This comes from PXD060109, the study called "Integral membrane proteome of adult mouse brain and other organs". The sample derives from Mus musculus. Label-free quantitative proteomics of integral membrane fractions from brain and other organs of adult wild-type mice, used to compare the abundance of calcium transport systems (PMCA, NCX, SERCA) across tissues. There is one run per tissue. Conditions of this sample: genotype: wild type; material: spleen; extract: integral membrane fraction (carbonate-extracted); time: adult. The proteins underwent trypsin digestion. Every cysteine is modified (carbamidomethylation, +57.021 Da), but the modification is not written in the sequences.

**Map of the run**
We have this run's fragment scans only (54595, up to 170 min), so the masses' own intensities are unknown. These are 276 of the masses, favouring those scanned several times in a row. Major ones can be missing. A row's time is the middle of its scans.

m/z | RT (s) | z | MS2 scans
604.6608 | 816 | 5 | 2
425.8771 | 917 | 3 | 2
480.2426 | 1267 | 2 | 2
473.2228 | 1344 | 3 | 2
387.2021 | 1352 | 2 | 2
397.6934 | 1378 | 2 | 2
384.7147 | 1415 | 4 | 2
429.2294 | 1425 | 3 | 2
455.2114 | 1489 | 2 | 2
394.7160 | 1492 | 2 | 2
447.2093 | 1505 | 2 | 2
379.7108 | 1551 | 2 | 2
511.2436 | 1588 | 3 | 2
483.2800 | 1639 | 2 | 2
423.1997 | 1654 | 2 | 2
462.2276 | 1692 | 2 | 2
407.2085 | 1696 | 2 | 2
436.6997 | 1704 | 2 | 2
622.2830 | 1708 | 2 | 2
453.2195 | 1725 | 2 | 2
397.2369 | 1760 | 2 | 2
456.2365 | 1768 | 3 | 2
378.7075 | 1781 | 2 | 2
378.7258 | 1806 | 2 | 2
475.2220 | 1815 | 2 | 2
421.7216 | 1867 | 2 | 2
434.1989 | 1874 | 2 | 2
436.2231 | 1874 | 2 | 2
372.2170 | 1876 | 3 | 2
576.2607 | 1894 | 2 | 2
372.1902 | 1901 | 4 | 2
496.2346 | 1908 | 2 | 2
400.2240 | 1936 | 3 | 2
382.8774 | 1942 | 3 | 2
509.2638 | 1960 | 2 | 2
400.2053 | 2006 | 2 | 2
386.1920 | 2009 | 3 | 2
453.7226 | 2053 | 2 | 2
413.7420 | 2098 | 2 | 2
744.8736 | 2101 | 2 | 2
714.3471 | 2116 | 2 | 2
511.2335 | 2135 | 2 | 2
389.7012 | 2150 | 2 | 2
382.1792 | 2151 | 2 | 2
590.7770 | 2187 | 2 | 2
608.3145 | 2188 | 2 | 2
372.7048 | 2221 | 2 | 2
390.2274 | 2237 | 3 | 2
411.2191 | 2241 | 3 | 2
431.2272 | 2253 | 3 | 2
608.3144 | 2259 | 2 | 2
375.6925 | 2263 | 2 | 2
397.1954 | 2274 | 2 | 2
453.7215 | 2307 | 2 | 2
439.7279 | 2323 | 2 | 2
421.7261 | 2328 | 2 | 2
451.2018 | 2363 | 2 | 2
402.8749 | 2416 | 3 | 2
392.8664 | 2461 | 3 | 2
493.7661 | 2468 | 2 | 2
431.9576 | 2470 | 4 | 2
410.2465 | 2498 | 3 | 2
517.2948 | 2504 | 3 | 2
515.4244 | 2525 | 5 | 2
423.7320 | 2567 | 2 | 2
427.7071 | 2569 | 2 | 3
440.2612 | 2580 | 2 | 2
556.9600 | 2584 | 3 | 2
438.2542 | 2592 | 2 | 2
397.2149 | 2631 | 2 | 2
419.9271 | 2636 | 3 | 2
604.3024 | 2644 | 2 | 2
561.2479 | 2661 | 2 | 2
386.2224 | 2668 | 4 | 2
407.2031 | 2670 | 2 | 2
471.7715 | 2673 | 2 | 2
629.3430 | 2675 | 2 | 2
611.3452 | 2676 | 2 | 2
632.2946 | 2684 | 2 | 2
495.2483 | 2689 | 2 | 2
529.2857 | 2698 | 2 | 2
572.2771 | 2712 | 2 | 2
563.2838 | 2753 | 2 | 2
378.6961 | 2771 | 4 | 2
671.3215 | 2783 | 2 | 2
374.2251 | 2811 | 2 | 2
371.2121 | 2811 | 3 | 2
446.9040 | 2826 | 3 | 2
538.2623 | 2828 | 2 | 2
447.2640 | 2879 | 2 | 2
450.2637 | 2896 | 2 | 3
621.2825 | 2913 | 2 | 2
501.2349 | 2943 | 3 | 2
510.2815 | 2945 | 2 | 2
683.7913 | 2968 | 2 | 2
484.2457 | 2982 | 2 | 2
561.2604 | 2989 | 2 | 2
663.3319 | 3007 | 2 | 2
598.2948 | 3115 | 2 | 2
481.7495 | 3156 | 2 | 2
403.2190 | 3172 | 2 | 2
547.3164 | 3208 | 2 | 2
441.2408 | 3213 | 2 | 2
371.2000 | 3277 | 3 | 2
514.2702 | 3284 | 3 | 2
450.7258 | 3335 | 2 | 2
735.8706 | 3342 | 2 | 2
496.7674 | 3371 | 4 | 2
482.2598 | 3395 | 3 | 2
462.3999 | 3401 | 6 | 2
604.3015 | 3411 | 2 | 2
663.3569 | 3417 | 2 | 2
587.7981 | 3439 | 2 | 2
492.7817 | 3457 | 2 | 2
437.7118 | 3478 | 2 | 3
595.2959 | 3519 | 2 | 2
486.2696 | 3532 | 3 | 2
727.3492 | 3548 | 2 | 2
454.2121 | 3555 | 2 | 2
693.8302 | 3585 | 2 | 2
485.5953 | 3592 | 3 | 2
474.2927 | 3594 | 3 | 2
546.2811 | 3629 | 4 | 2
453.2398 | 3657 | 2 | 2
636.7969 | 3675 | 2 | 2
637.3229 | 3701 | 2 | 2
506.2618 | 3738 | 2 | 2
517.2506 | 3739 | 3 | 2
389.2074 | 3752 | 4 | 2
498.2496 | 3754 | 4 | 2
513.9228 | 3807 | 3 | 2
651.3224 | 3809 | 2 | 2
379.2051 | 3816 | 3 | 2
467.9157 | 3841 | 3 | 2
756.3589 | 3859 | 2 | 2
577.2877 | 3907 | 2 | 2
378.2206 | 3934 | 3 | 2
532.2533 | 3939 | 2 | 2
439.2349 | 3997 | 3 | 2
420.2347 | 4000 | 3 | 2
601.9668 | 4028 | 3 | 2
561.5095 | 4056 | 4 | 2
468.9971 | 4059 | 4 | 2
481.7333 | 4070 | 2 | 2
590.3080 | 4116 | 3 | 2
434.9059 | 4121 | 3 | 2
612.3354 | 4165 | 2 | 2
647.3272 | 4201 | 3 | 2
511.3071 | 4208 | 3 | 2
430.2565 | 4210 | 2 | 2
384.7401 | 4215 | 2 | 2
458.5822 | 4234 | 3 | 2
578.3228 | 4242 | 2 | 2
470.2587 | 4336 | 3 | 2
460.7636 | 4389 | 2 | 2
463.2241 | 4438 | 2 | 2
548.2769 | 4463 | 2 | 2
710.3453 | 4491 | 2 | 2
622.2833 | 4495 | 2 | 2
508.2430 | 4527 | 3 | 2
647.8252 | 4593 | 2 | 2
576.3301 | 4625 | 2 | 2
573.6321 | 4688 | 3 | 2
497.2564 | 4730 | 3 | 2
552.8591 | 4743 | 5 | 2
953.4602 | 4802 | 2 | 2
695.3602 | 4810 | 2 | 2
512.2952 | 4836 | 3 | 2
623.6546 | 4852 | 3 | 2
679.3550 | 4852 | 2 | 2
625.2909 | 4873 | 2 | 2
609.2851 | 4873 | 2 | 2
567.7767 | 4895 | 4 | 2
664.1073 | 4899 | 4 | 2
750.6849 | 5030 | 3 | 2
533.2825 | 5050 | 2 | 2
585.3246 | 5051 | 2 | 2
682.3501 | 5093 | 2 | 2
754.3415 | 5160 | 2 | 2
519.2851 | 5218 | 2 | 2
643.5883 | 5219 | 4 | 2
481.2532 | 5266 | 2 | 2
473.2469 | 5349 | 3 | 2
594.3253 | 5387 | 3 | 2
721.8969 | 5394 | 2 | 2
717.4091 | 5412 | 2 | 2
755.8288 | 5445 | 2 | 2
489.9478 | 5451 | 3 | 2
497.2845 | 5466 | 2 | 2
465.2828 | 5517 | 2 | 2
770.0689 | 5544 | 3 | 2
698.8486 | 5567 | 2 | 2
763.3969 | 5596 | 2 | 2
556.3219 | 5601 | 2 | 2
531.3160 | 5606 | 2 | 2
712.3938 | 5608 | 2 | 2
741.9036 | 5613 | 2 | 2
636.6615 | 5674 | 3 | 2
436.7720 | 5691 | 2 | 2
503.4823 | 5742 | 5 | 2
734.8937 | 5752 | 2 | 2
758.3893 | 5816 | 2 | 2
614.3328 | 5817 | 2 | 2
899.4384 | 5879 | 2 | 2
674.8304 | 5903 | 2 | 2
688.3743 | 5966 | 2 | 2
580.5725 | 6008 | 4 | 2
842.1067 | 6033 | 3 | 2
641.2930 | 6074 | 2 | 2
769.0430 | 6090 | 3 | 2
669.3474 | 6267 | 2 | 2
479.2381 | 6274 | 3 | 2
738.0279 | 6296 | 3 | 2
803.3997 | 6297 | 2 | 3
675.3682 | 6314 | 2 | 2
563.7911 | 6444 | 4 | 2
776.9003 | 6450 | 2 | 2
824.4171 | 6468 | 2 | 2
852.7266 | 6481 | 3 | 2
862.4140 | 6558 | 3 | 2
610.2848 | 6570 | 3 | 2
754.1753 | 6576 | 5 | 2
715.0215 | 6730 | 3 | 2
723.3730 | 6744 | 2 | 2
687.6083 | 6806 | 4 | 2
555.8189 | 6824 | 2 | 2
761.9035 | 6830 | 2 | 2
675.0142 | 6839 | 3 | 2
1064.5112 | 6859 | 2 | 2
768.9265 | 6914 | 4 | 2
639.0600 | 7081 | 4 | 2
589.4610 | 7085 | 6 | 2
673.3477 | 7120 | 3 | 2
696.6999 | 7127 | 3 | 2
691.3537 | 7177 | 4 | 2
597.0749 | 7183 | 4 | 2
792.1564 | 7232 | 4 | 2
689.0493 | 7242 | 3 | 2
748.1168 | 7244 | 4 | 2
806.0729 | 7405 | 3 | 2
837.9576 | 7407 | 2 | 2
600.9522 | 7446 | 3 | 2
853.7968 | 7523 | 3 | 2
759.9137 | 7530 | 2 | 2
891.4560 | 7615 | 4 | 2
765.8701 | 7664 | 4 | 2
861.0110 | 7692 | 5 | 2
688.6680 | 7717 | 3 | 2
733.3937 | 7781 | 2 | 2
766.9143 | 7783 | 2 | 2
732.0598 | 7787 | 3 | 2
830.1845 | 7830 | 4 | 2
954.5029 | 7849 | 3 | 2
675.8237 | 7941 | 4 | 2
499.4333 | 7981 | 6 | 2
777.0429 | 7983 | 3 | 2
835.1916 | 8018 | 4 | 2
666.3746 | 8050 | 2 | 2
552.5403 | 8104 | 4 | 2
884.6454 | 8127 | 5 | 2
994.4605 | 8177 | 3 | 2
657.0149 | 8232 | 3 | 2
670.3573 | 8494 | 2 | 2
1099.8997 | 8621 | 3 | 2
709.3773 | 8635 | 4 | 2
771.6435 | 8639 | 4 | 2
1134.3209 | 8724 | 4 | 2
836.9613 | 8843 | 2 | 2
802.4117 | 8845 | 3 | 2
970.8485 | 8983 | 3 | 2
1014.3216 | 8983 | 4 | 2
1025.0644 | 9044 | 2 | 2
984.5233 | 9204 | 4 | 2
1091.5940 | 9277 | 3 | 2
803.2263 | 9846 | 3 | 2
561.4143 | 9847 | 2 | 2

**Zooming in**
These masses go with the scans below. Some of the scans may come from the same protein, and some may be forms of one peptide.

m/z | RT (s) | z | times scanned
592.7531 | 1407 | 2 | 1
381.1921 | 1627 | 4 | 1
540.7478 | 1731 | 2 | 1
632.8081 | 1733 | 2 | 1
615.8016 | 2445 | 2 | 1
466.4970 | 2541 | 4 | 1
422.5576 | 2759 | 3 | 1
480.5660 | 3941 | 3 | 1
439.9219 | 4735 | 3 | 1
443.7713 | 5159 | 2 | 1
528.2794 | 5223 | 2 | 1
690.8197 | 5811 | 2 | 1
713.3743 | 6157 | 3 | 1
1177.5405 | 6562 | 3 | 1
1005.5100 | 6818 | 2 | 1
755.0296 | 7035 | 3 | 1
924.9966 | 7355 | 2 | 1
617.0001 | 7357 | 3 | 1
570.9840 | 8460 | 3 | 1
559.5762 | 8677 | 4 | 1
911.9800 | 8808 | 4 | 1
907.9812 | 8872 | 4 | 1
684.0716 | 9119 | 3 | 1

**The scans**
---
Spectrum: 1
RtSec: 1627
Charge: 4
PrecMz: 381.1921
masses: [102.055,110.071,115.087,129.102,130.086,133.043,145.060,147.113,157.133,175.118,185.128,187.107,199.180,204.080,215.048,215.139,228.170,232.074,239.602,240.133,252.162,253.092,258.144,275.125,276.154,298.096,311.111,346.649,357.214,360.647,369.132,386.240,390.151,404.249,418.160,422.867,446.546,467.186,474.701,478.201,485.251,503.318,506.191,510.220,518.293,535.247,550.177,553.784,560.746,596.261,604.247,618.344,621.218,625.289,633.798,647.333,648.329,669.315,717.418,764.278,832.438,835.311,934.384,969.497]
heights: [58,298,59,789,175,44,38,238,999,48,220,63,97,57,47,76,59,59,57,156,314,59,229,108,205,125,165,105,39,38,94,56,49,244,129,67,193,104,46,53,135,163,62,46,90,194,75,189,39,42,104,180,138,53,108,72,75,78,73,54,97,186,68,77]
Possible peptides:
- ALACHHDVDVKEK, confident
Protein: Armadillo repeat-containing protein 10 (Armc10, Q9D0L7)
Interpreted peaks: 147.11 (y1), 276.15 (y2), 404.25 (y3), 503.32 (y4), 252.16 (y4++), 618.34 (y5), 717.42 (y6), 832.44 (y7), 969.50 (y8), 485.25 (y8++), 553.78 (y9++), 633.80 (y10++), 422.87 (y10+++), 669.32 (y11++), 446.55 (y11+++), 185.13 (b2), 510.22 (b9++), 129.10 (y1-H2O), 130.09 (y1-NH3), 258.14 (y2-H2O), 386.24 (y3-H2O), 625.29 (y10-NH3++), 535.25 (b5-H2O), 157.13 (a2), 228.17 (a3), 204.08 (int AC-CO), 232.07 (int AC), 253.09 (int HD), 275.13 (int HH), 298.10 (int CH), 357.21 (int VKE), 369.13 (int ACH), 390.15 (int HHD), 467.19 (int HDVD), 506.19 (int ACHH), 102.06 (imm(E)), 110.07 (imm(H)), 133.04 (imm(C(cam)))

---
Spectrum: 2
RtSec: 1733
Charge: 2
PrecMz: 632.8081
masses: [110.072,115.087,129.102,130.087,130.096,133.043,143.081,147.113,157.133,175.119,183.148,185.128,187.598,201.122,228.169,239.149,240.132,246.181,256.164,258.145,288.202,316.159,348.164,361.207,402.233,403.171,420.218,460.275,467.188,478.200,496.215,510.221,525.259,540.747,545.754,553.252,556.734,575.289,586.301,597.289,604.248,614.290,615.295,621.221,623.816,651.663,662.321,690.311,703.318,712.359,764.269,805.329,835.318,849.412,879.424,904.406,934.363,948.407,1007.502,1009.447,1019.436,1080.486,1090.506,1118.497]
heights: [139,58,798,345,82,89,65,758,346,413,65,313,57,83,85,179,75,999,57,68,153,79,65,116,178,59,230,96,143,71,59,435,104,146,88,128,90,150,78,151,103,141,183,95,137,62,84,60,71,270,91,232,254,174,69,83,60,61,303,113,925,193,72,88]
Relative to scan 1, this peptide measures about 257.14 Da lighter. Recurring here: that scan's b2, b9++ and y1. Moved by the same mass, divided by the ion's charge: that scan's y4 to 246.18 (y2 here), y5 to 361.21 (y3 here), y6 to 460.28 (y4 here), y8 to 712.36 (y6 here), y11++ to 540.75 (y9++ here).
Possible peptides:
- ALACHHDVDVK, confident
Protein: Armadillo repeat-containing protein 10 (Armc10, Q9D0L7)
Interpreted peaks: 147.11 (y1), 246.18 (y2), 361.21 (y3), 460.28 (y4), 712.36 (y6), 849.41 (y7), 1009.45 (y8), 1080.49 (y9), 540.75 (y9++), 597.29 (y10++), 185.13 (b2), 256.16 (b3), 553.25 (b5), 690.31 (b6), 805.33 (b7), 403.17 (b7++), 904.41 (b8), 1019.44 (b9), 510.22 (b9++), 1118.50 (b10), 129.10 (y1-H2O), 130.09 (y1-NH3), 157.13 (a2), 228.17 (a3), 525.26 (a5), 662.32 (a6), 1090.51 (a10), 467.19 (int HDVD), 110.07 (imm(H)), 133.04 (imm(C(cam)))

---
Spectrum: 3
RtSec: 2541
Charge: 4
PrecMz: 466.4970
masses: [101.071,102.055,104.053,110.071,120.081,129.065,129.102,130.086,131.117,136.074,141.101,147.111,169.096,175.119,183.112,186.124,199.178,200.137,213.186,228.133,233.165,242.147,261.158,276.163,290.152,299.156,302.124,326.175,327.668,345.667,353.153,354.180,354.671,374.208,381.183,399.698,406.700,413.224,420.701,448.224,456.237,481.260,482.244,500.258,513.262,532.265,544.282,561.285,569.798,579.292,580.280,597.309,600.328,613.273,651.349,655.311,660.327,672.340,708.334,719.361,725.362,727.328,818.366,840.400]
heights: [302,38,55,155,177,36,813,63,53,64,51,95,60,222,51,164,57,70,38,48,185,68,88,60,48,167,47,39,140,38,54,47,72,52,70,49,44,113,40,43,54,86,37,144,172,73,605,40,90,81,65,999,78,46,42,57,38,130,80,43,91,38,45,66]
Possible peptides:
- GKLTNHM[Oxidation]INLQPSHTR, confident
Protein: NADH-ubiquinone oxidoreductase chain 4 (Mtnd4, P03911)
Interpreted peaks: 175.12 (y1), 276.16 (y2), 413.22 (y3), 500.26 (y4), 597.31 (y5), 299.16 (y5++), 725.36 (y6), 186.12 (b2), 651.35 (b6), 326.18 (b6++), 399.70 (b7++), 456.24 (b8++), 513.26 (b9++), 569.80 (b10++), 482.24 (y4-H2O), 579.29 (y5-H2O), 580.28 (y5-NH3), 290.15 (y5-H2O++), 708.33 (y6-NH3), 354.18 (y6-H2O++), 354.67 (y6-NH3++), 169.10 (b2-NH3), 141.10 (b3-H2O++), 561.29 (b10-NH3++), 200.14 (int IN-CO), 228.13 (int IN), 242.15 (int LQ), 353.15 (int TNH), 101.07 (imm(Q)), 104.05 (imm(M)), 110.07 (imm(H))

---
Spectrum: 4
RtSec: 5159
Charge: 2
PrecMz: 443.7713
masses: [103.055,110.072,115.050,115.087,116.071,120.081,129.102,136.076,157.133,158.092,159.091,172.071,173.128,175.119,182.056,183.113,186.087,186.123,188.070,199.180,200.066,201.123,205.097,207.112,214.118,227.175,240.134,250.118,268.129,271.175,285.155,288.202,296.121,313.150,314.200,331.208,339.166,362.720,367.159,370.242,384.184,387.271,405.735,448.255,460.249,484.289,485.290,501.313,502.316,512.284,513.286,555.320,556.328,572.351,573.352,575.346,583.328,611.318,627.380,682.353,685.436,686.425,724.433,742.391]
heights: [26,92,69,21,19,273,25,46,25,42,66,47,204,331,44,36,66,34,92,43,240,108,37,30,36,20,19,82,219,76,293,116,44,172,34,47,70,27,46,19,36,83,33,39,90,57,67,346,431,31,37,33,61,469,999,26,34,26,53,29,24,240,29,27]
Possible peptides:
- SLLLEVGR, likely
- ISLLDLGR, unlikely
More than one peptide fits the precursor and some of the fragments.
Protein: Mitochondrial S-adenosylmethionine carrier protein (Slc25a26, Q5U680), if the peptide is right
Interpreted peaks (top candidate): 175.12 (y1), 331.21 (y3), 460.25 (y4), 686.43 (y6), 201.12 (b2), 556.33 (b5), 158.09 (y1-NH3), 555.32 (y5-H2O), 183.11 (b2-H2O), 173.13 (a2)

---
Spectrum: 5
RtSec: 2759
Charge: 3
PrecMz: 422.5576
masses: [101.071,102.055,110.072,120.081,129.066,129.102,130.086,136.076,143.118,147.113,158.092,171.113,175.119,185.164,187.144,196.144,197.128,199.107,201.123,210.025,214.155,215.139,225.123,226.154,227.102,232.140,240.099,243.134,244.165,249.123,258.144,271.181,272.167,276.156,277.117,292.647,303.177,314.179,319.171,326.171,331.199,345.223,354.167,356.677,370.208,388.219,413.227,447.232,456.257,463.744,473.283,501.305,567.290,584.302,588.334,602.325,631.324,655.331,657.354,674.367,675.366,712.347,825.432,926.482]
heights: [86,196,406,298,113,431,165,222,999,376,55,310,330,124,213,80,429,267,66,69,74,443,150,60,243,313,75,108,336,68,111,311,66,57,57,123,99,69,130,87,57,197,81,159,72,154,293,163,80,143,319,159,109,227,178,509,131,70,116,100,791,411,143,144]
Possible peptides:
- PEITIGAHQGSR, confident
Protein: NADH dehydrogenase [ubiquinone] 1 alpha subcomplex subunit 10, mitochondrial (Ndufa10, Q99LC3)
Interpreted peaks: 175.12 (y1), 319.17 (y3), 447.23 (y4), 292.65 (y5++), 655.33 (y6), 712.35 (y7), 356.68 (y7++), 825.43 (y8), 926.48 (y9), 463.74 (y9++), 227.10 (b2), 158.09 (y1-NH3), 199.11 (a2), 101.07 (imm(Q)), 102.06 (imm(E)), 110.07 (imm(H))

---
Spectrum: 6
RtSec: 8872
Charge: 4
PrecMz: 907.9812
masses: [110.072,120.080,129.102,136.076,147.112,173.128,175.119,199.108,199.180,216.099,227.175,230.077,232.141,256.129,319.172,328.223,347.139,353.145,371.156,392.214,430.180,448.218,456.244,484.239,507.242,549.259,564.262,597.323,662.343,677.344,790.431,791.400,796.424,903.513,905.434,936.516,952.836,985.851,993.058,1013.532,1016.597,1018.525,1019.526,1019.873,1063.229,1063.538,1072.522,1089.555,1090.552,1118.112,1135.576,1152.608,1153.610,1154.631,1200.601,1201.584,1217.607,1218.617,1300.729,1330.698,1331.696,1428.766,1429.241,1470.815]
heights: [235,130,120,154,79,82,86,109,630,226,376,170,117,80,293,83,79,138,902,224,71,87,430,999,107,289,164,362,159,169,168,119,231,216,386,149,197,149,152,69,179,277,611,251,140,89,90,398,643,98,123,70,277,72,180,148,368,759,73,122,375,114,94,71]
Possible peptides:
- LLTNMTVTNDYQHLLSGSVAGLFHLLLLGN[Deamidated]GSTK, confident
Protein: Armadillo repeat-containing protein 10 (Armc10, Q9D0L7)
Interpreted peaks: 147.11 (y1), 392.21 (y4), 507.24 (y5), 564.26 (y6), 677.34 (y7), 790.43 (y8), 903.51 (y9), 1016.60 (y10), 1300.73 (y12), 936.52 (y19++), 993.06 (y20++), 952.84 (y27+++), 985.85 (y28+++), 1063.23 (y30+++), 227.18 (b2), 328.22 (b3), 129.10 (y1-H2O), 199.18 (a2), 230.08 (int GN[Deamidated]G), 347.14 (int TNM), 110.07 (imm(H)), 120.08 (imm(F)), 136.08 (imm(Y))

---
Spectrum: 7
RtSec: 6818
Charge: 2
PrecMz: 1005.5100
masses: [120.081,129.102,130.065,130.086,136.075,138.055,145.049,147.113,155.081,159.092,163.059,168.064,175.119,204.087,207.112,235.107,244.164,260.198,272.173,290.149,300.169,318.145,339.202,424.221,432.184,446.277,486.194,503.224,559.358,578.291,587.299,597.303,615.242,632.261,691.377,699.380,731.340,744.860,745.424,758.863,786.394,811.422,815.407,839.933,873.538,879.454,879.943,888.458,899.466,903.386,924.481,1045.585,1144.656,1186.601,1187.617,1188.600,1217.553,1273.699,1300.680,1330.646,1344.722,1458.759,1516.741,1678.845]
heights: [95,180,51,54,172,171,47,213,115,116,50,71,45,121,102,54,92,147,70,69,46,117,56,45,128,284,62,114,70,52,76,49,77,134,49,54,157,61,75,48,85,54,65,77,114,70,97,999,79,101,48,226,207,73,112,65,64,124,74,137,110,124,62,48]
Possible peptides:
- YAPGYNAEVGDKWIWLK, confident
Protein: NADH dehydrogenase [ubiquinone] 1 alpha subcomplex subunit 10, mitochondrial (Ndufa10, Q99LC3)
Interpreted peaks: 147.11 (y1), 260.20 (y2), 446.28 (y3), 559.36 (y4), 873.54 (y6), 1045.59 (y8), 1144.66 (y9), 1273.70 (y10), 1344.72 (y11), 1458.76 (y12), 811.42 (y13++), 1678.85 (y14), 839.93 (y14++), 888.46 (y15++), 235.11 (b2), 129.10 (y1-H2O), 130.09 (y1-NH3), 879.45 (y15-H2O++), 879.94 (y15-NH3++), 207.11 (a2), 155.08 (int PG), 272.17 (int WI-CO), 300.17 (int WI), 318.15 (int PGY), 432.18 (int PGYN), 503.22 (int PGYNA), 136.08 (imm(Y)), 159.09 (imm(W))

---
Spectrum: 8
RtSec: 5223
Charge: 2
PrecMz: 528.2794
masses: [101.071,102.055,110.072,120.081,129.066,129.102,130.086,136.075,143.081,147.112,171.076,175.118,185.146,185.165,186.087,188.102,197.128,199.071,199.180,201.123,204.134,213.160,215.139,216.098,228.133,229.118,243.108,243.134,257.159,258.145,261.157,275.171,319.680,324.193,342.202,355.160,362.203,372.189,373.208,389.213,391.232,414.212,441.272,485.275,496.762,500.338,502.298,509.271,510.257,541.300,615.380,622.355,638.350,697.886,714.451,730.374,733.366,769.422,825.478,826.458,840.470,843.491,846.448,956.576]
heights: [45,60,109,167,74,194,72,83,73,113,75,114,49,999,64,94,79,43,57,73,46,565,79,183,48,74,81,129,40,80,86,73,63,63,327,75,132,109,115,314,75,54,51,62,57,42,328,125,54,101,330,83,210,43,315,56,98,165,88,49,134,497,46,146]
Possible peptides:
- NTAFLFTGGK, confident
Protein: Histocompatibility 2, D region locus 1 (H2-D1, G3UZP7)
Interpreted peaks: 147.11 (y1), 204.13 (y2), 261.16 (y3), 362.20 (y4), 509.27 (y5), 622.36 (y6), 769.42 (y7), 216.10 (b2), 129.10 (y1-H2O), 130.09 (y1-NH3), 199.07 (b2-NH3), 188.10 (a2), 120.08 (imm(F))
Likely interfering peptide: VLEVLLNQK, 2+, precursor 528.33. Ions: 213.16 (b2), 275.17 (y2), 342.20 (b3), 389.21 (y3), 441.27 (b4), 502.30 (y4), 615.38 (y5), 714.45 (y6), 843.49 (y7), 956.58 (y8)

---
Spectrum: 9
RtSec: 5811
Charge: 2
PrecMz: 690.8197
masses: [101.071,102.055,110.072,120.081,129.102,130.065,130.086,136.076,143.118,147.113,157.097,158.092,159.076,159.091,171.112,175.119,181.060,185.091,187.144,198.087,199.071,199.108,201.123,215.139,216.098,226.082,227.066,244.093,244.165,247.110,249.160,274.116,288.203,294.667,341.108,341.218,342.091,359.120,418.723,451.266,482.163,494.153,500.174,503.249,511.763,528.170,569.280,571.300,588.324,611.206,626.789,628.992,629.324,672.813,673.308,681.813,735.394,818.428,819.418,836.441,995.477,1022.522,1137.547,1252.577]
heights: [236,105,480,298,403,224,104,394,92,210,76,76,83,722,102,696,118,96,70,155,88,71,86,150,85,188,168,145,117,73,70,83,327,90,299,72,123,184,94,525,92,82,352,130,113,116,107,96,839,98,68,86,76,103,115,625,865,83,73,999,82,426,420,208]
Possible peptides:
- QDDWTFHYLR, confident
Protein: NADH dehydrogenase [ubiquinone] 1 alpha subcomplex subunit 10, mitochondrial (Ndufa10, Q99LC3)
Interpreted peaks: 175.12 (y1), 288.20 (y2), 451.27 (y3), 588.32 (y4), 735.39 (y5), 836.44 (y6), 418.72 (y6++), 1022.52 (y7), 511.76 (y7++), 1137.55 (y8), 569.28 (y8++), 1252.58 (y9), 626.79 (y9++), 244.09 (b2), 359.12 (b3), 158.09 (y1-NH3), 571.30 (y4-NH3), 818.43 (y6-H2O), 819.42 (y6-NH3), 503.25 (y7-NH3++), 226.08 (b2-H2O), 227.07 (b2-NH3), 341.11 (b3-H2O), 342.09 (b3-NH3), 528.17 (b4-NH3), 101.07 (a1), 216.10 (a2), 681.81 (parent-H2O++), 110.07 (imm(H)), 120.08 (imm(F)), 136.08 (imm(Y)), 159.09 (imm(W))

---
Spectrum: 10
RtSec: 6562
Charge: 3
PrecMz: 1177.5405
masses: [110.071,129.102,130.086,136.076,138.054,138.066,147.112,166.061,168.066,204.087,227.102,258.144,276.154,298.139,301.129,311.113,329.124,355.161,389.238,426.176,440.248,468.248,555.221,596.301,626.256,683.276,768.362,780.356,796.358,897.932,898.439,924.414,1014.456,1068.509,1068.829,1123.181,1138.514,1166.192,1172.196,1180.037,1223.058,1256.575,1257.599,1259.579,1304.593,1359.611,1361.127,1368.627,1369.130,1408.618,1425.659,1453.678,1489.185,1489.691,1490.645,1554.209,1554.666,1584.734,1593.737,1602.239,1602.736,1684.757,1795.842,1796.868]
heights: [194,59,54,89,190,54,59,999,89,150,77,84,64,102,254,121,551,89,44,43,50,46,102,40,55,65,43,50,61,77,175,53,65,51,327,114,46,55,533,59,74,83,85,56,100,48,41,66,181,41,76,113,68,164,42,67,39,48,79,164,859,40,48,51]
Possible peptides:
- [Formyl]-HYPEAGIQYSSTTTGDGRPLDIEFSGSCSLEK, possible
Protein: NADH dehydrogenase [ubiquinone] 1 alpha subcomplex subunit 10, mitochondrial (Ndufa10, Q99LC3), if the peptide is right
Interpreted peaks: 147.11 (y1), 276.15 (y2), 389.24 (y3), 780.36 (y7), 1014.46 (y9), 1256.58 (y11), 897.93 (y16++), 166.06 (b1), 329.12 (b2), 426.18 (b3), 555.22 (b4), 626.26 (b5), 683.28 (b6), 796.36 (b7), 924.41 (b8), 129.10 (y1-H2O), 130.09 (y1-NH3), 258.14 (y2-H2O), 1359.61 (y25-NH3++), 311.11 (b2-H2O), 138.07 (a1), 301.13 (a2), 768.36 (a7), 227.10 (int PE), 298.14 (int PEA), 355.16 (int PEAG), 468.25 (int PEAGI), 596.30 (int PEAGIQ), 110.07 (imm(H)), 136.08 (imm(Y))

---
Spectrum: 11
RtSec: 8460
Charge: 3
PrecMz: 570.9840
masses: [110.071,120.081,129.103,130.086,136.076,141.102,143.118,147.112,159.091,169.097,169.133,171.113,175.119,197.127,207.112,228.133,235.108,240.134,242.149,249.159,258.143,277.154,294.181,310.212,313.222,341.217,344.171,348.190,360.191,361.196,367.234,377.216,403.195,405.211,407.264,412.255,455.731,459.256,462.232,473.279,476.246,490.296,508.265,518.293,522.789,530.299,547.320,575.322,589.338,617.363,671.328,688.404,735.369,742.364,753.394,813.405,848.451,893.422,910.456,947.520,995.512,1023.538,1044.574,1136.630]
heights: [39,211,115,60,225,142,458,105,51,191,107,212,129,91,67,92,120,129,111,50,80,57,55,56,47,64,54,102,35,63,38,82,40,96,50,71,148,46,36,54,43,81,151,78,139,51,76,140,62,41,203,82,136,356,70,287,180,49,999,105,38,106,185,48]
Possible peptides:
- AVGLAYILPAAYFWR, confident
Protein: Heme A synthase COX15 (Cox15, Q8BJ03)
Interpreted peaks: 175.12 (y1), 361.20 (y2), 508.27 (y3), 671.33 (y4), 742.36 (y5), 813.41 (y6), 910.46 (y7), 455.73 (y7++), 1023.54 (y8), 1136.63 (y9), 171.11 (b2), 228.13 (b3), 341.22 (b4), 412.26 (b5), 575.32 (b6), 688.40 (b7), 344.17 (y2-NH3), 893.42 (y7-NH3), 143.12 (a2), 313.22 (a4), 547.32 (a6), 141.10 (int PA-CO), 169.10 (int PA), 207.11 (int AY-CO), 235.11 (int AY), 240.13 (int PAA), 242.15 (int GLA), 249.16 (int YI-CO), 277.15 (int YI), 348.19 (int LAY), 403.20 (int PAAY), 405.21 (int GLAY), 120.08 (imm(F)), 136.08 (imm(Y)), 159.09 (imm(W))

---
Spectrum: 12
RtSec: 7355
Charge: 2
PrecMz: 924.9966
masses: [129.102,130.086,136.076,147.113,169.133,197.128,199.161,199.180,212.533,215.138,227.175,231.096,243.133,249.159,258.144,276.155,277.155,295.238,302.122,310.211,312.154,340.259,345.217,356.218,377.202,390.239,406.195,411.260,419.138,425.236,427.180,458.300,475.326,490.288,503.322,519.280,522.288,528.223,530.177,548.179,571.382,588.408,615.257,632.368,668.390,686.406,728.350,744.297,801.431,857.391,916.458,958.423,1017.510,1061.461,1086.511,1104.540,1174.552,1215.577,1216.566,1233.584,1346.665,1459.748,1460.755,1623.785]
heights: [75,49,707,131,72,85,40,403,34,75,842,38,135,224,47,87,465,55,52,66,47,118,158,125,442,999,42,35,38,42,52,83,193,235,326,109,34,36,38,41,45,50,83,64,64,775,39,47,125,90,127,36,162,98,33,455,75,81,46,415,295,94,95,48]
Possible peptides:
- LLYLLESTDDPVITEK, confident
Protein: Armadillo repeat-containing protein 10 (Armc10, Q9D0L7)
Interpreted peaks: 147.11 (y1), 276.16 (y2), 377.20 (y3), 490.29 (y4), 686.41 (y6), 801.43 (y7), 916.46 (y8), 1017.51 (y9), 1104.54 (y10), 1233.58 (y11), 1346.67 (y12), 1459.75 (y13), 227.18 (b2), 390.24 (b3), 503.32 (b4), 129.10 (y1-H2O), 130.09 (y1-NH3), 258.14 (y2-H2O), 668.39 (y6-H2O), 1215.58 (y11-H2O), 1216.57 (y11-NH3), 199.18 (a2), 475.33 (a4), 169.13 (int PV-CO), 197.13 (int PV), 215.14 (int IT), 231.10 (int TE), 243.13 (int LE), 249.16 (int LY-CO), 277.16 (int LY), 310.21 (int PVI), 312.15 (int DPV), 356.22 (int LLE), 411.26 (int PVIT), 419.14 (int STDD), 425.24 (int DPVI), 427.18 (int DDPV), 519.28 (int YLLE), 136.08 (imm(Y)), 1460.76 (y13 isotope)

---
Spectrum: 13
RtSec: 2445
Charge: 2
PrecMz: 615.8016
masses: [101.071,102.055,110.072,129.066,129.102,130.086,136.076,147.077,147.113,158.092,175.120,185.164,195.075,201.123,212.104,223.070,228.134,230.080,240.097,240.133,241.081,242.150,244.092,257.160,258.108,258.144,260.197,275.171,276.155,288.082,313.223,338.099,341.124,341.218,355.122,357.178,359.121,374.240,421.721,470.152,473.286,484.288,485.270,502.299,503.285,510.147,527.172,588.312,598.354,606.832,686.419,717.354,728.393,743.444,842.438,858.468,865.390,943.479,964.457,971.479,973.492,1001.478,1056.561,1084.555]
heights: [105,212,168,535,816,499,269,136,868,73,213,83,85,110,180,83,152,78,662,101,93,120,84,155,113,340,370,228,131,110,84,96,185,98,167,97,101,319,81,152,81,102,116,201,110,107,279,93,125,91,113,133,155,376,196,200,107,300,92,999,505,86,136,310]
Possible peptides:
- EQDDGALQVQK, confident
Protein: Myotubularin-related protein 12 (Mtmr12, Q80TA6)
Interpreted peaks: 147.11 (y1), 275.17 (y2), 374.24 (y3), 502.30 (y4), 686.42 (y6), 743.44 (y7), 858.47 (y8), 973.49 (y9), 258.11 (b2), 129.10 (y1-H2O), 130.09 (y1-NH3), 257.16 (y2-H2O), 258.14 (y2-NH3), 484.29 (y4-H2O), 485.27 (y4-NH3), 598.35 (y5-NH3), 240.10 (b2-H2O), 241.08 (b2-NH3), 355.12 (b3-H2O), 470.15 (b4-H2O), 527.17 (b5-H2O), 102.06 (a1), 129.07 (int GA), 228.13 (int QV), 242.15 (int LQ), 244.09 (int QD), 288.08 (int DDG), 341.22 (int LQV), 357.18 (int DGAL), 359.12 (int QDD), 101.07 (imm(Q))

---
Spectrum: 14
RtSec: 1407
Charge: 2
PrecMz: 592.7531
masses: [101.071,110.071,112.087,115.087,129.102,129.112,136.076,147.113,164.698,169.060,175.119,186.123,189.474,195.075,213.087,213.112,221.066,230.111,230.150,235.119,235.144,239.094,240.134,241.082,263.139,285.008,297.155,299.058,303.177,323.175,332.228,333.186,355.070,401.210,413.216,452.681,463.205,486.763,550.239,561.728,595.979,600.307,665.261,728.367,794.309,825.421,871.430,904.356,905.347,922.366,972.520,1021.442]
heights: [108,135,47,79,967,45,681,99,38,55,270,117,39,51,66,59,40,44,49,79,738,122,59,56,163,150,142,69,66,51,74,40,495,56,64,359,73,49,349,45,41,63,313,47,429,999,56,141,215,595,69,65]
Possible peptides:
- YVQEDSCQR, confident
Protein: Myotubularin-related protein 12 (Mtmr12, Q80TA6)
Interpreted peaks: 175.12 (y1), 303.18 (y2), 463.21 (y3), 550.24 (y4), 665.26 (y5), 794.31 (y6), 922.37 (y7), 1021.44 (y8), 263.14 (b2), 904.36 (y7-H2O), 905.35 (y7-NH3), 452.68 (y7-H2O++), 235.14 (a2), 101.07 (imm(Q)), 112.09 (imm(R-NH3)), 129.11 (imm(R)), 136.08 (imm(Y))

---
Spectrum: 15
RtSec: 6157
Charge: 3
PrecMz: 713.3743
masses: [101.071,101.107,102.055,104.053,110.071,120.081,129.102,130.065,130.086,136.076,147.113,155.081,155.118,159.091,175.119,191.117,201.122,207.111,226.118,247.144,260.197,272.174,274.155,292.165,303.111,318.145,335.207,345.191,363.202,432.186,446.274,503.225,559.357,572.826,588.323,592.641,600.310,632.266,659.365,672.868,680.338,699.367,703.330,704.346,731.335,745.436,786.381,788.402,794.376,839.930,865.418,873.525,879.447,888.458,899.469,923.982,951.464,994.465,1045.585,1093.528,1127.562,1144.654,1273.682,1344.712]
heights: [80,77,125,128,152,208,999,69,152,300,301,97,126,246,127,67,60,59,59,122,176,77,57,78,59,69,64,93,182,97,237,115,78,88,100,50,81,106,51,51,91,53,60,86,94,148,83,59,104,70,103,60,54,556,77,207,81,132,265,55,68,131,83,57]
Relative to scan 7, the neutral mass is about 128.10 Da heavier. Recurring here: scan 7's y4, y6, y8, y9, y10, y11, y14++ and y15++. Moved by the same mass: that scan's b2 to 363.20 (b3 here).
Possible peptides:
- KYAPGYNAEVGDKWIWLK, confident
Protein: NADH dehydrogenase [ubiquinone] 1 alpha subcomplex subunit 10, mitochondrial (Ndufa10, Q99LC3)
Interpreted peaks: 147.11 (y1), 260.20 (y2), 446.27 (y3), 559.36 (y4), 745.44 (y5), 873.53 (y6), 1045.59 (y8), 1144.65 (y9), 572.83 (y9++), 1273.68 (y10), 1344.71 (y11), 672.87 (y11++), 839.93 (y14++), 888.46 (y15++), 592.64 (y15+++), 923.98 (y16++), 292.17 (b2), 363.20 (b3), 680.34 (b6), 794.38 (b7), 865.42 (b8), 994.47 (b9), 1093.53 (b10), 129.10 (y1-H2O), 130.09 (y1-NH3), 879.45 (y15-H2O++), 274.16 (b2-H2O), 345.19 (b3-H2O), 101.11 (a1), 335.21 (a3), 155.08 (int PG), 226.12 (int APG), 318.15 (int PGY), 432.19 (int PGYN), 503.23 (int PGYNA), 632.27 (int PGYNAE), 102.06 (imm(E)), 136.08 (imm(Y)), 159.09 (imm(W))

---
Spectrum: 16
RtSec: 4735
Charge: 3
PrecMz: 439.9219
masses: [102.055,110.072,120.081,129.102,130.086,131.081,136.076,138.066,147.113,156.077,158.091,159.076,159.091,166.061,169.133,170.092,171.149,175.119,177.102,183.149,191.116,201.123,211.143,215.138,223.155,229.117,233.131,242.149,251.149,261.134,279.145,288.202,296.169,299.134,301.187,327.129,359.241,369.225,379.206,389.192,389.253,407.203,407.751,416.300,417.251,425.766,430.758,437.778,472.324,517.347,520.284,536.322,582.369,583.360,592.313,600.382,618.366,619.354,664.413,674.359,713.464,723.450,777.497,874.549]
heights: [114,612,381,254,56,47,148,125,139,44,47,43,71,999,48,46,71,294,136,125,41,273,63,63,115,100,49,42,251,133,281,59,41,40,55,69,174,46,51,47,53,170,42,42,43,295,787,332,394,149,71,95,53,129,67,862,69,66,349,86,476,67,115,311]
Possible peptides:
- VEGGTPLFTLRK, confident
Protein: Dihydrolipoyllysine-residue succinyltransferase component of 2-oxoglutarate dehydrogenase complex, mitochondrial (Dlst, Q9D2G2)
Interpreted peaks: 147.11 (y1), 416.30 (y3), 517.35 (y4), 664.41 (y5), 777.50 (y6), 389.25 (y6++), 874.55 (y7), 437.78 (y7++), 229.12 (b2), 129.10 (y1-H2O), 130.09 (y1-NH3), 536.32 (y10-H2O++), 201.12 (a2), 102.06 (imm(E)), 120.08 (imm(F))

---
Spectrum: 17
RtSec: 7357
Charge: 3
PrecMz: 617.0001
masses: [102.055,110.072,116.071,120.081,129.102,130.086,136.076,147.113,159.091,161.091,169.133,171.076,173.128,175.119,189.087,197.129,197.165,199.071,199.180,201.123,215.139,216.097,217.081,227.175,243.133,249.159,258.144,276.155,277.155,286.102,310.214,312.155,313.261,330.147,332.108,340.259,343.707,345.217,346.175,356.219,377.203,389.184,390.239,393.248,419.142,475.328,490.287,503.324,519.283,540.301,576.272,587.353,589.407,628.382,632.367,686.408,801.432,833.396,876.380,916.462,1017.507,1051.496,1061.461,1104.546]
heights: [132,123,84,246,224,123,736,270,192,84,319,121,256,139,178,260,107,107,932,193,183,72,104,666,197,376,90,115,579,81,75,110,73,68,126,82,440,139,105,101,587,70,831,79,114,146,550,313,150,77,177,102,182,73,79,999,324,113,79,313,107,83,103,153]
Same neutral mass as scan 12, in a different charge state and at about the same time. The peaks in common include that scan's y2, y3, y4, y6, y7, y8, y9 and y10.
Possible peptides:
- LLYLLESTDDPVITEK, confident
Protein: Armadillo repeat-containing protein 10 (Armc10, Q9D0L7)
Interpreted peaks: 147.11 (y1), 276.16 (y2), 377.20 (y3), 490.29 (y4), 686.41 (y6), 343.71 (y6++), 801.43 (y7), 916.46 (y8), 1017.51 (y9), 1104.55 (y10), 227.18 (b2), 390.24 (b3), 503.32 (b4), 129.10 (y1-H2O), 130.09 (y1-NH3), 258.14 (y2-H2O), 199.18 (a2), 475.33 (a4), 161.09 (int ST-CO), 169.13 (int PV-CO), 171.08 (int ST-H2O), 189.09 (int ST), 197.13 (int PV), 199.07 (int ES-H2O), 215.14 (int IT), 217.08 (int ES), 243.13 (int LE), 249.16 (int LY-CO), 277.16 (int LY), 310.21 (int PVI), 312.16 (int DPV), 332.11 (int TDD), 356.22 (int LLE), 419.14 (int STDD), 519.28 (int YLLE), 540.30 (int PVITE), 102.06 (imm(E)), 136.08 (imm(Y))

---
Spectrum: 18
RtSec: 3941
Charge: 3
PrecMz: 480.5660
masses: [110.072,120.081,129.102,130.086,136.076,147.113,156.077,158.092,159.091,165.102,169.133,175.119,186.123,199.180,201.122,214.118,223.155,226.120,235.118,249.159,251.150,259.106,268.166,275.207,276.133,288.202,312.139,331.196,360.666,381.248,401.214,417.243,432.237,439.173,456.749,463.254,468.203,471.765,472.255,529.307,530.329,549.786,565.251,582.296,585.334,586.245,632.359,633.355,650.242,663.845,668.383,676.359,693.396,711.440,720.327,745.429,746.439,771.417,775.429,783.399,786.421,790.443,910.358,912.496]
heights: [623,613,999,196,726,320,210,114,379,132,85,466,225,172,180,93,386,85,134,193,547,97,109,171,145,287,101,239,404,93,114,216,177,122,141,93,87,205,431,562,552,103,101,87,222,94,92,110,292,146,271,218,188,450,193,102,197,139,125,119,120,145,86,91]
Possible peptides:
- KSDGM[Oxidation]DPYIELR, confident
Protein: Chemokine subfamily B Cys-X-Cys (Ppbp, Q9EQI5)
Interpreted peaks: 175.12 (y1), 288.20 (y2), 417.24 (y3), 530.33 (y4), 693.40 (y5), 790.44 (y6), 650.24 (b6), 910.36 (b8), 158.09 (y1-NH3), 676.36 (y5-NH3), 259.11 (b5-H2O++), 586.25 (b6-CH4SO), 136.08 (imm(Y))

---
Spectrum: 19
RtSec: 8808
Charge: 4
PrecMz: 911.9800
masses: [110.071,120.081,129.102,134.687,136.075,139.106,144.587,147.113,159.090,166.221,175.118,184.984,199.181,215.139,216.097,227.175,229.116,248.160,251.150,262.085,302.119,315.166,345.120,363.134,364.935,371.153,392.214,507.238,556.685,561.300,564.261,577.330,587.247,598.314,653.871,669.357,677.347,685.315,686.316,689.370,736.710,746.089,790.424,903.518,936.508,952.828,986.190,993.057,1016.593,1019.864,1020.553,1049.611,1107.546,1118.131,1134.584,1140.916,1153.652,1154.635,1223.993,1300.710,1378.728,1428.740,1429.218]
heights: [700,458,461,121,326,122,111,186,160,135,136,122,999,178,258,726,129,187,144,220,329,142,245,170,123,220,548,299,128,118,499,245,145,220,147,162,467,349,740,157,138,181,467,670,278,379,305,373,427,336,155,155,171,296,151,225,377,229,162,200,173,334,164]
Against scan 6, this peptide measures about 16.00 Da heavier. Recurring here: that scan's y7, y8, y9, y10, y12, y19++, y20++ and y27+++.
Possible peptides:
- LLTNM[Oxidation]TVTNDYQHLLSGSVAGLFHLLLLGN[Deamidated]GSTK, confident
Protein: Armadillo repeat-containing protein 10 (Armc10, Q9D0L7)
Interpreted peaks: 147.11 (y1), 248.16 (y2), 392.21 (y4), 507.24 (y5), 564.26 (y6), 677.35 (y7), 790.42 (y8), 903.52 (y9), 1016.59 (y10), 1153.65 (y11), 577.33 (y11++), 1300.71 (y12), 936.51 (y19++), 993.06 (y20++), 1049.61 (y21++), 1118.13 (y22++), 1428.74 (y27++), 952.83 (y27+++), 227.18 (b2), 129.10 (y1-H2O), 1107.55 (b21-H2O++), 199.18 (a2), 215.14 (int LT), 216.10 (int TN), 251.15 (int HL), 262.09 (int NM[Oxidation]), 315.17 (int VTN), 345.12 (int TNM[Oxidation]-H2O), 363.13 (int TNM[Oxidation]), 110.07 (imm(H)), 120.08 (imm(F)), 136.08 (imm(Y))

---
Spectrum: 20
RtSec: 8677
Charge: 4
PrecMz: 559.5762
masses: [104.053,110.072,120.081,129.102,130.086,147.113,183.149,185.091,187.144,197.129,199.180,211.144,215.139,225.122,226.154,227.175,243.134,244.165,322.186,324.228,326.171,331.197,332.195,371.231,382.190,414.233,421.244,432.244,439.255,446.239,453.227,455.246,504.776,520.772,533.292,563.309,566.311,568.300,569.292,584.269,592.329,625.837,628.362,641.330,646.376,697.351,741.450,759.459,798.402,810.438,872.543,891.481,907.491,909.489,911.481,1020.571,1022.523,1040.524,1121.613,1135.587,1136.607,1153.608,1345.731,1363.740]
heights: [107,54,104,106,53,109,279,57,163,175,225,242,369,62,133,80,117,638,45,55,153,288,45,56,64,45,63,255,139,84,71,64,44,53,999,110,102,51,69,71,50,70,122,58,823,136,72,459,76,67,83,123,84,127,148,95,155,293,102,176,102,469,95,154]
Possible peptides:
- ELTLMALHMIPLILLTTSPK, confident
Protein: NADH-ubiquinone oxidoreductase chain 4 (Mtnd4, P03911)
Interpreted peaks: 147.11 (y1), 244.17 (y2), 331.20 (y3), 432.24 (y4), 533.29 (y5), 646.38 (y6), 759.46 (y7), 872.54 (y8), 243.13 (b2), 909.49 (b8), 455.25 (b8++), 1040.52 (b9), 1153.61 (b10), 625.84 (b11++), 1363.74 (b12), 129.10 (y1-H2O), 130.09 (y1-NH3), 226.15 (y2-H2O), 414.23 (y4-H2O), 628.36 (y6-H2O), 741.45 (y7-H2O), 371.23 (y7-H2O++), 225.12 (b2-H2O), 326.17 (b3-H2O), 439.26 (b4-H2O), 641.33 (b6-H2O), 891.48 (b8-H2O), 446.24 (b8-H2O++), 1022.52 (b9-H2O), 568.30 (b10-H2O++), 1345.73 (b12-H2O), 215.14 (a2), 183.15 (int IP-CO), 185.09 (int SP), 199.18 (int LI-CO), 211.14 (int IP), 227.18 (int LI), 322.19 (int ALH), 324.23 (int IPL), 382.19 (int LHM), 453.23 (int MALH), 104.05 (imm(M)), 110.07 (imm(H))

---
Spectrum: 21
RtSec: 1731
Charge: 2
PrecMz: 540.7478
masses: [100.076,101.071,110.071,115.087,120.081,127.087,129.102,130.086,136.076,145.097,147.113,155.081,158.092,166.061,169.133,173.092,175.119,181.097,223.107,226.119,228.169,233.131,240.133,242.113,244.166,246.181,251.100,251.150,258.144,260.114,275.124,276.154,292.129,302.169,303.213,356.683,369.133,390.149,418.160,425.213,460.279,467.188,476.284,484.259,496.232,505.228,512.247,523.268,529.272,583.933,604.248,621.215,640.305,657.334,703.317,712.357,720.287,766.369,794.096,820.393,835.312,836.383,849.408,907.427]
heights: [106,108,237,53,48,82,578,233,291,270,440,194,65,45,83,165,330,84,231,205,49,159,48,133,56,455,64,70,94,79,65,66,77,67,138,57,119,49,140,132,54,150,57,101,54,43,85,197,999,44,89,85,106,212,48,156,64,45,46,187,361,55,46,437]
Compared with scan 2, this peptide measures about 184.12 Da lighter. Shared peaks include that scan's y1, y2, y4 and y6. Shifted by that mass, divided by the ion's charge: scan 2's b5 to 369.13 (b3 here), b7 to 621.22 (b5 here), b8 to 720.29 (b6 here), b9 to 835.31 (b7 here), b9++ to 418.16 (b7++ here).
Possible peptides:
- ACHHDVDVK, confident
Protein: Armadillo repeat-containing protein 10 (Armc10, Q9D0L7)
Interpreted peaks: 147.11 (y1), 246.18 (y2), 460.28 (y4), 712.36 (y6), 356.68 (y6++), 425.21 (y7++), 505.23 (y8++), 369.13 (b3), 621.22 (b5), 720.29 (b6), 835.31 (b7), 418.16 (b7++), 129.10 (y1-H2O), 130.09 (y1-NH3), 228.17 (y2-H2O), 390.15 (int HHD), 467.19 (int HDVD), 110.07 (imm(H))

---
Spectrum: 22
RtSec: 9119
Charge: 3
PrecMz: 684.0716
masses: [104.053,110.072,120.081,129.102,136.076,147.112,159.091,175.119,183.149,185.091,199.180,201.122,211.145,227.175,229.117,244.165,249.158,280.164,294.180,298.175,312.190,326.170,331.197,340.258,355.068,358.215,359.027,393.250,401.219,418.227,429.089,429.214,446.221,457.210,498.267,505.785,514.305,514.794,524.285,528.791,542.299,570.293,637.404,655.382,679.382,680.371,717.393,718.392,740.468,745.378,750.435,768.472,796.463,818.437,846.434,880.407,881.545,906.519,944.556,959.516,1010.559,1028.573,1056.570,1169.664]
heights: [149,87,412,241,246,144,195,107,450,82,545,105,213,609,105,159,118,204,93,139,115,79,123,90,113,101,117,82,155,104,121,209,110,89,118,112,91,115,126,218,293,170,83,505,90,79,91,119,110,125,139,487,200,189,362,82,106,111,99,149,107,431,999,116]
Possible peptides:
- IILPSLMLLPLTWLS[Formyl]SPK, possible
- IILPSLMLLPLT[Formyl]WLSSPK, unlikely
Too few site-determining ions to place the modification firmly.
Protein: NADH-ubiquinone oxidoreductase chain 4 (Mtnd4, P03911)
Interpreted peaks (top candidate): 147.11 (y1), 244.17 (y2), 331.20 (y3), 446.22 (y4), 745.38 (y6), 846.43 (y7), 959.52 (y8), 1056.57 (y9), 528.79 (y9++), 1169.66 (y10), 227.18 (b2), 340.26 (b3), 768.47 (b7), 881.55 (b8), 129.10 (y1-H2O), 199.18 (a2), 740.47 (a7), 280.16 (int LPS-H2O), 294.18 (int PLT-H2O), 298.18 (int LPS), 312.19 (int PLT), 358.22 (int LML), 401.22 (int LTW), 429.21 (int PSLM), 498.27 (int PLTW), 514.31 (int LTWL), 542.30 (int PSLML), 655.38 (int PSLMLL), 104.05 (imm(M)), 159.09 (imm(W))

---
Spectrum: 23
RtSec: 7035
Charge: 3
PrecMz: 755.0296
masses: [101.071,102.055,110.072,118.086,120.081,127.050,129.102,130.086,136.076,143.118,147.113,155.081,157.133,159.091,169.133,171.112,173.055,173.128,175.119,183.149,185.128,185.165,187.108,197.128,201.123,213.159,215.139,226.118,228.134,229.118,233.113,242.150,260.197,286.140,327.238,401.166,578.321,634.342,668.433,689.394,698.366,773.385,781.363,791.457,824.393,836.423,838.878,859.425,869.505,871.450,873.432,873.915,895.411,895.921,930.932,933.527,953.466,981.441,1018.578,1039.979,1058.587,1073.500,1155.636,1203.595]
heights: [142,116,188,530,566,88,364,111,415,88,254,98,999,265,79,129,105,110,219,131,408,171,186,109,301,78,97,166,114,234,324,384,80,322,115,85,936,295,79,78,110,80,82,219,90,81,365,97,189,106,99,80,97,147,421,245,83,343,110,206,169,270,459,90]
Possible peptides:
- ALGGEDDLAKREDEFVDLGDV, probable
Protein: Myotubularin-related protein 12 (Mtmr12, Q80TA6)
Interpreted peaks: 118.09 (y1), 233.11 (y2), 1039.98 (y19++), 185.13 (b2), 242.15 (b3), 930.93 (b17++), 1073.50 (b20++), 953.47 (b10-NH3), 157.13 (a2), 228.13 (int LGG), 286.14 (int DLG), 401.17 (int DLGD), 102.06 (imm(E)), 120.08 (imm(F))

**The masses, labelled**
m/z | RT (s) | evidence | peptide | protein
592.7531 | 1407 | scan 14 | YVQEDSCQR | Mtmr12
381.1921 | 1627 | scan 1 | ALACHHDVDVKEK | Armc10
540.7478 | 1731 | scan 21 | ACHHDVDVK | Armc10
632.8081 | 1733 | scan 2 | ALACHHDVDVK | Armc10
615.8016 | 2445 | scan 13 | EQDDGALQVQK | Mtmr12
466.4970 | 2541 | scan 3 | GKLTNHM[Oxidation]INLQPSHTR | Mtnd4
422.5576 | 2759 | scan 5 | PEITIGAHQGSR | Ndufa10
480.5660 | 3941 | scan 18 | KSDGM[Oxidation]DPYIELR | Ppbp
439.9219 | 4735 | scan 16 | VEGGTPLFTLRK | Dlst
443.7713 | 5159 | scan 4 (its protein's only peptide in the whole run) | SLLLEVGR (uncertain) | Slc25a26, if the peptide is right (rests on one peptide)
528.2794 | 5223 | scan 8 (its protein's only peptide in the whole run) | NTAFLFTGGK | H2-D1 (rests on one peptide)
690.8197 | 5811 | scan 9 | QDDWTFHYLR | Ndufa10
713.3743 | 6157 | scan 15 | KYAPGYNAEVGDKWIWLK | Ndufa10
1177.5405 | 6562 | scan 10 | [Formyl]-HYPEAGIQYSSTTTGDGRPLDIEFSGSCSLEK (only a guess) | Ndufa10, if the peptide is right
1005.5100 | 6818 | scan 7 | YAPGYNAEVGDKWIWLK | Ndufa10
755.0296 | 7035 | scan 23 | ALGGEDDLAKREDEFVDLGDV | Mtmr12
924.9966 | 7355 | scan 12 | LLYLLESTDDPVITEK | Armc10
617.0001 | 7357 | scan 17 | LLYLLESTDDPVITEK | Armc10
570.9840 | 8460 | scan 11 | AVGLAYILPAAYFWR | Cox15
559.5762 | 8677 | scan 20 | ELTLMALHMIPLILLTTSPK | Mtnd4
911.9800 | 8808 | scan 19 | LLTNM[Oxidation]TVTNDYQHLLSGSVAGLFHLLLLGN[Deamidated]GSTK | Armc10
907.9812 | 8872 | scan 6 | LLTNMTVTNDYQHLLSGSVAGLFHLLLLGN[Deamidated]GSTK | Armc10
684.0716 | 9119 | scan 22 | IILPSLMLLPLTWLS[Formyl]SPK (site uncertain) | Mtnd4

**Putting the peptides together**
- Scans 1, 2, 6, 12, 17, 19 and 21: 5 peptides of Armadillo repeat-containing protein 10 (Armc10, Q9D0L7). These scans cover residues 64-79, 165-198 and 286-298 of its 306 residues.
- Scans 3, 20 and 22: 3 peptides of NADH-ubiquinone oxidoreductase chain 4 (Mtnd4, P03911). These scans cover residues 4-21 and 417-452 of its 459 residues.
- Scans 5, 7, 9 and 15: 4 peptides of NADH dehydrogenase [ubiquinone] 1 alpha subcomplex subunit 10, mitochondrial (Ndufa10, Q99LC3). These scans cover residues 286-295, 315-326 and 338-355 of its 355 residues. Scan 10 may belong here too.
- Scans 13, 14 and 23: 3 peptides of Myotubularin-related protein 12 (Mtmr12, Q80TA6). These scans cover residues 61-69, 284-294 and 727-747 of its 747 residues.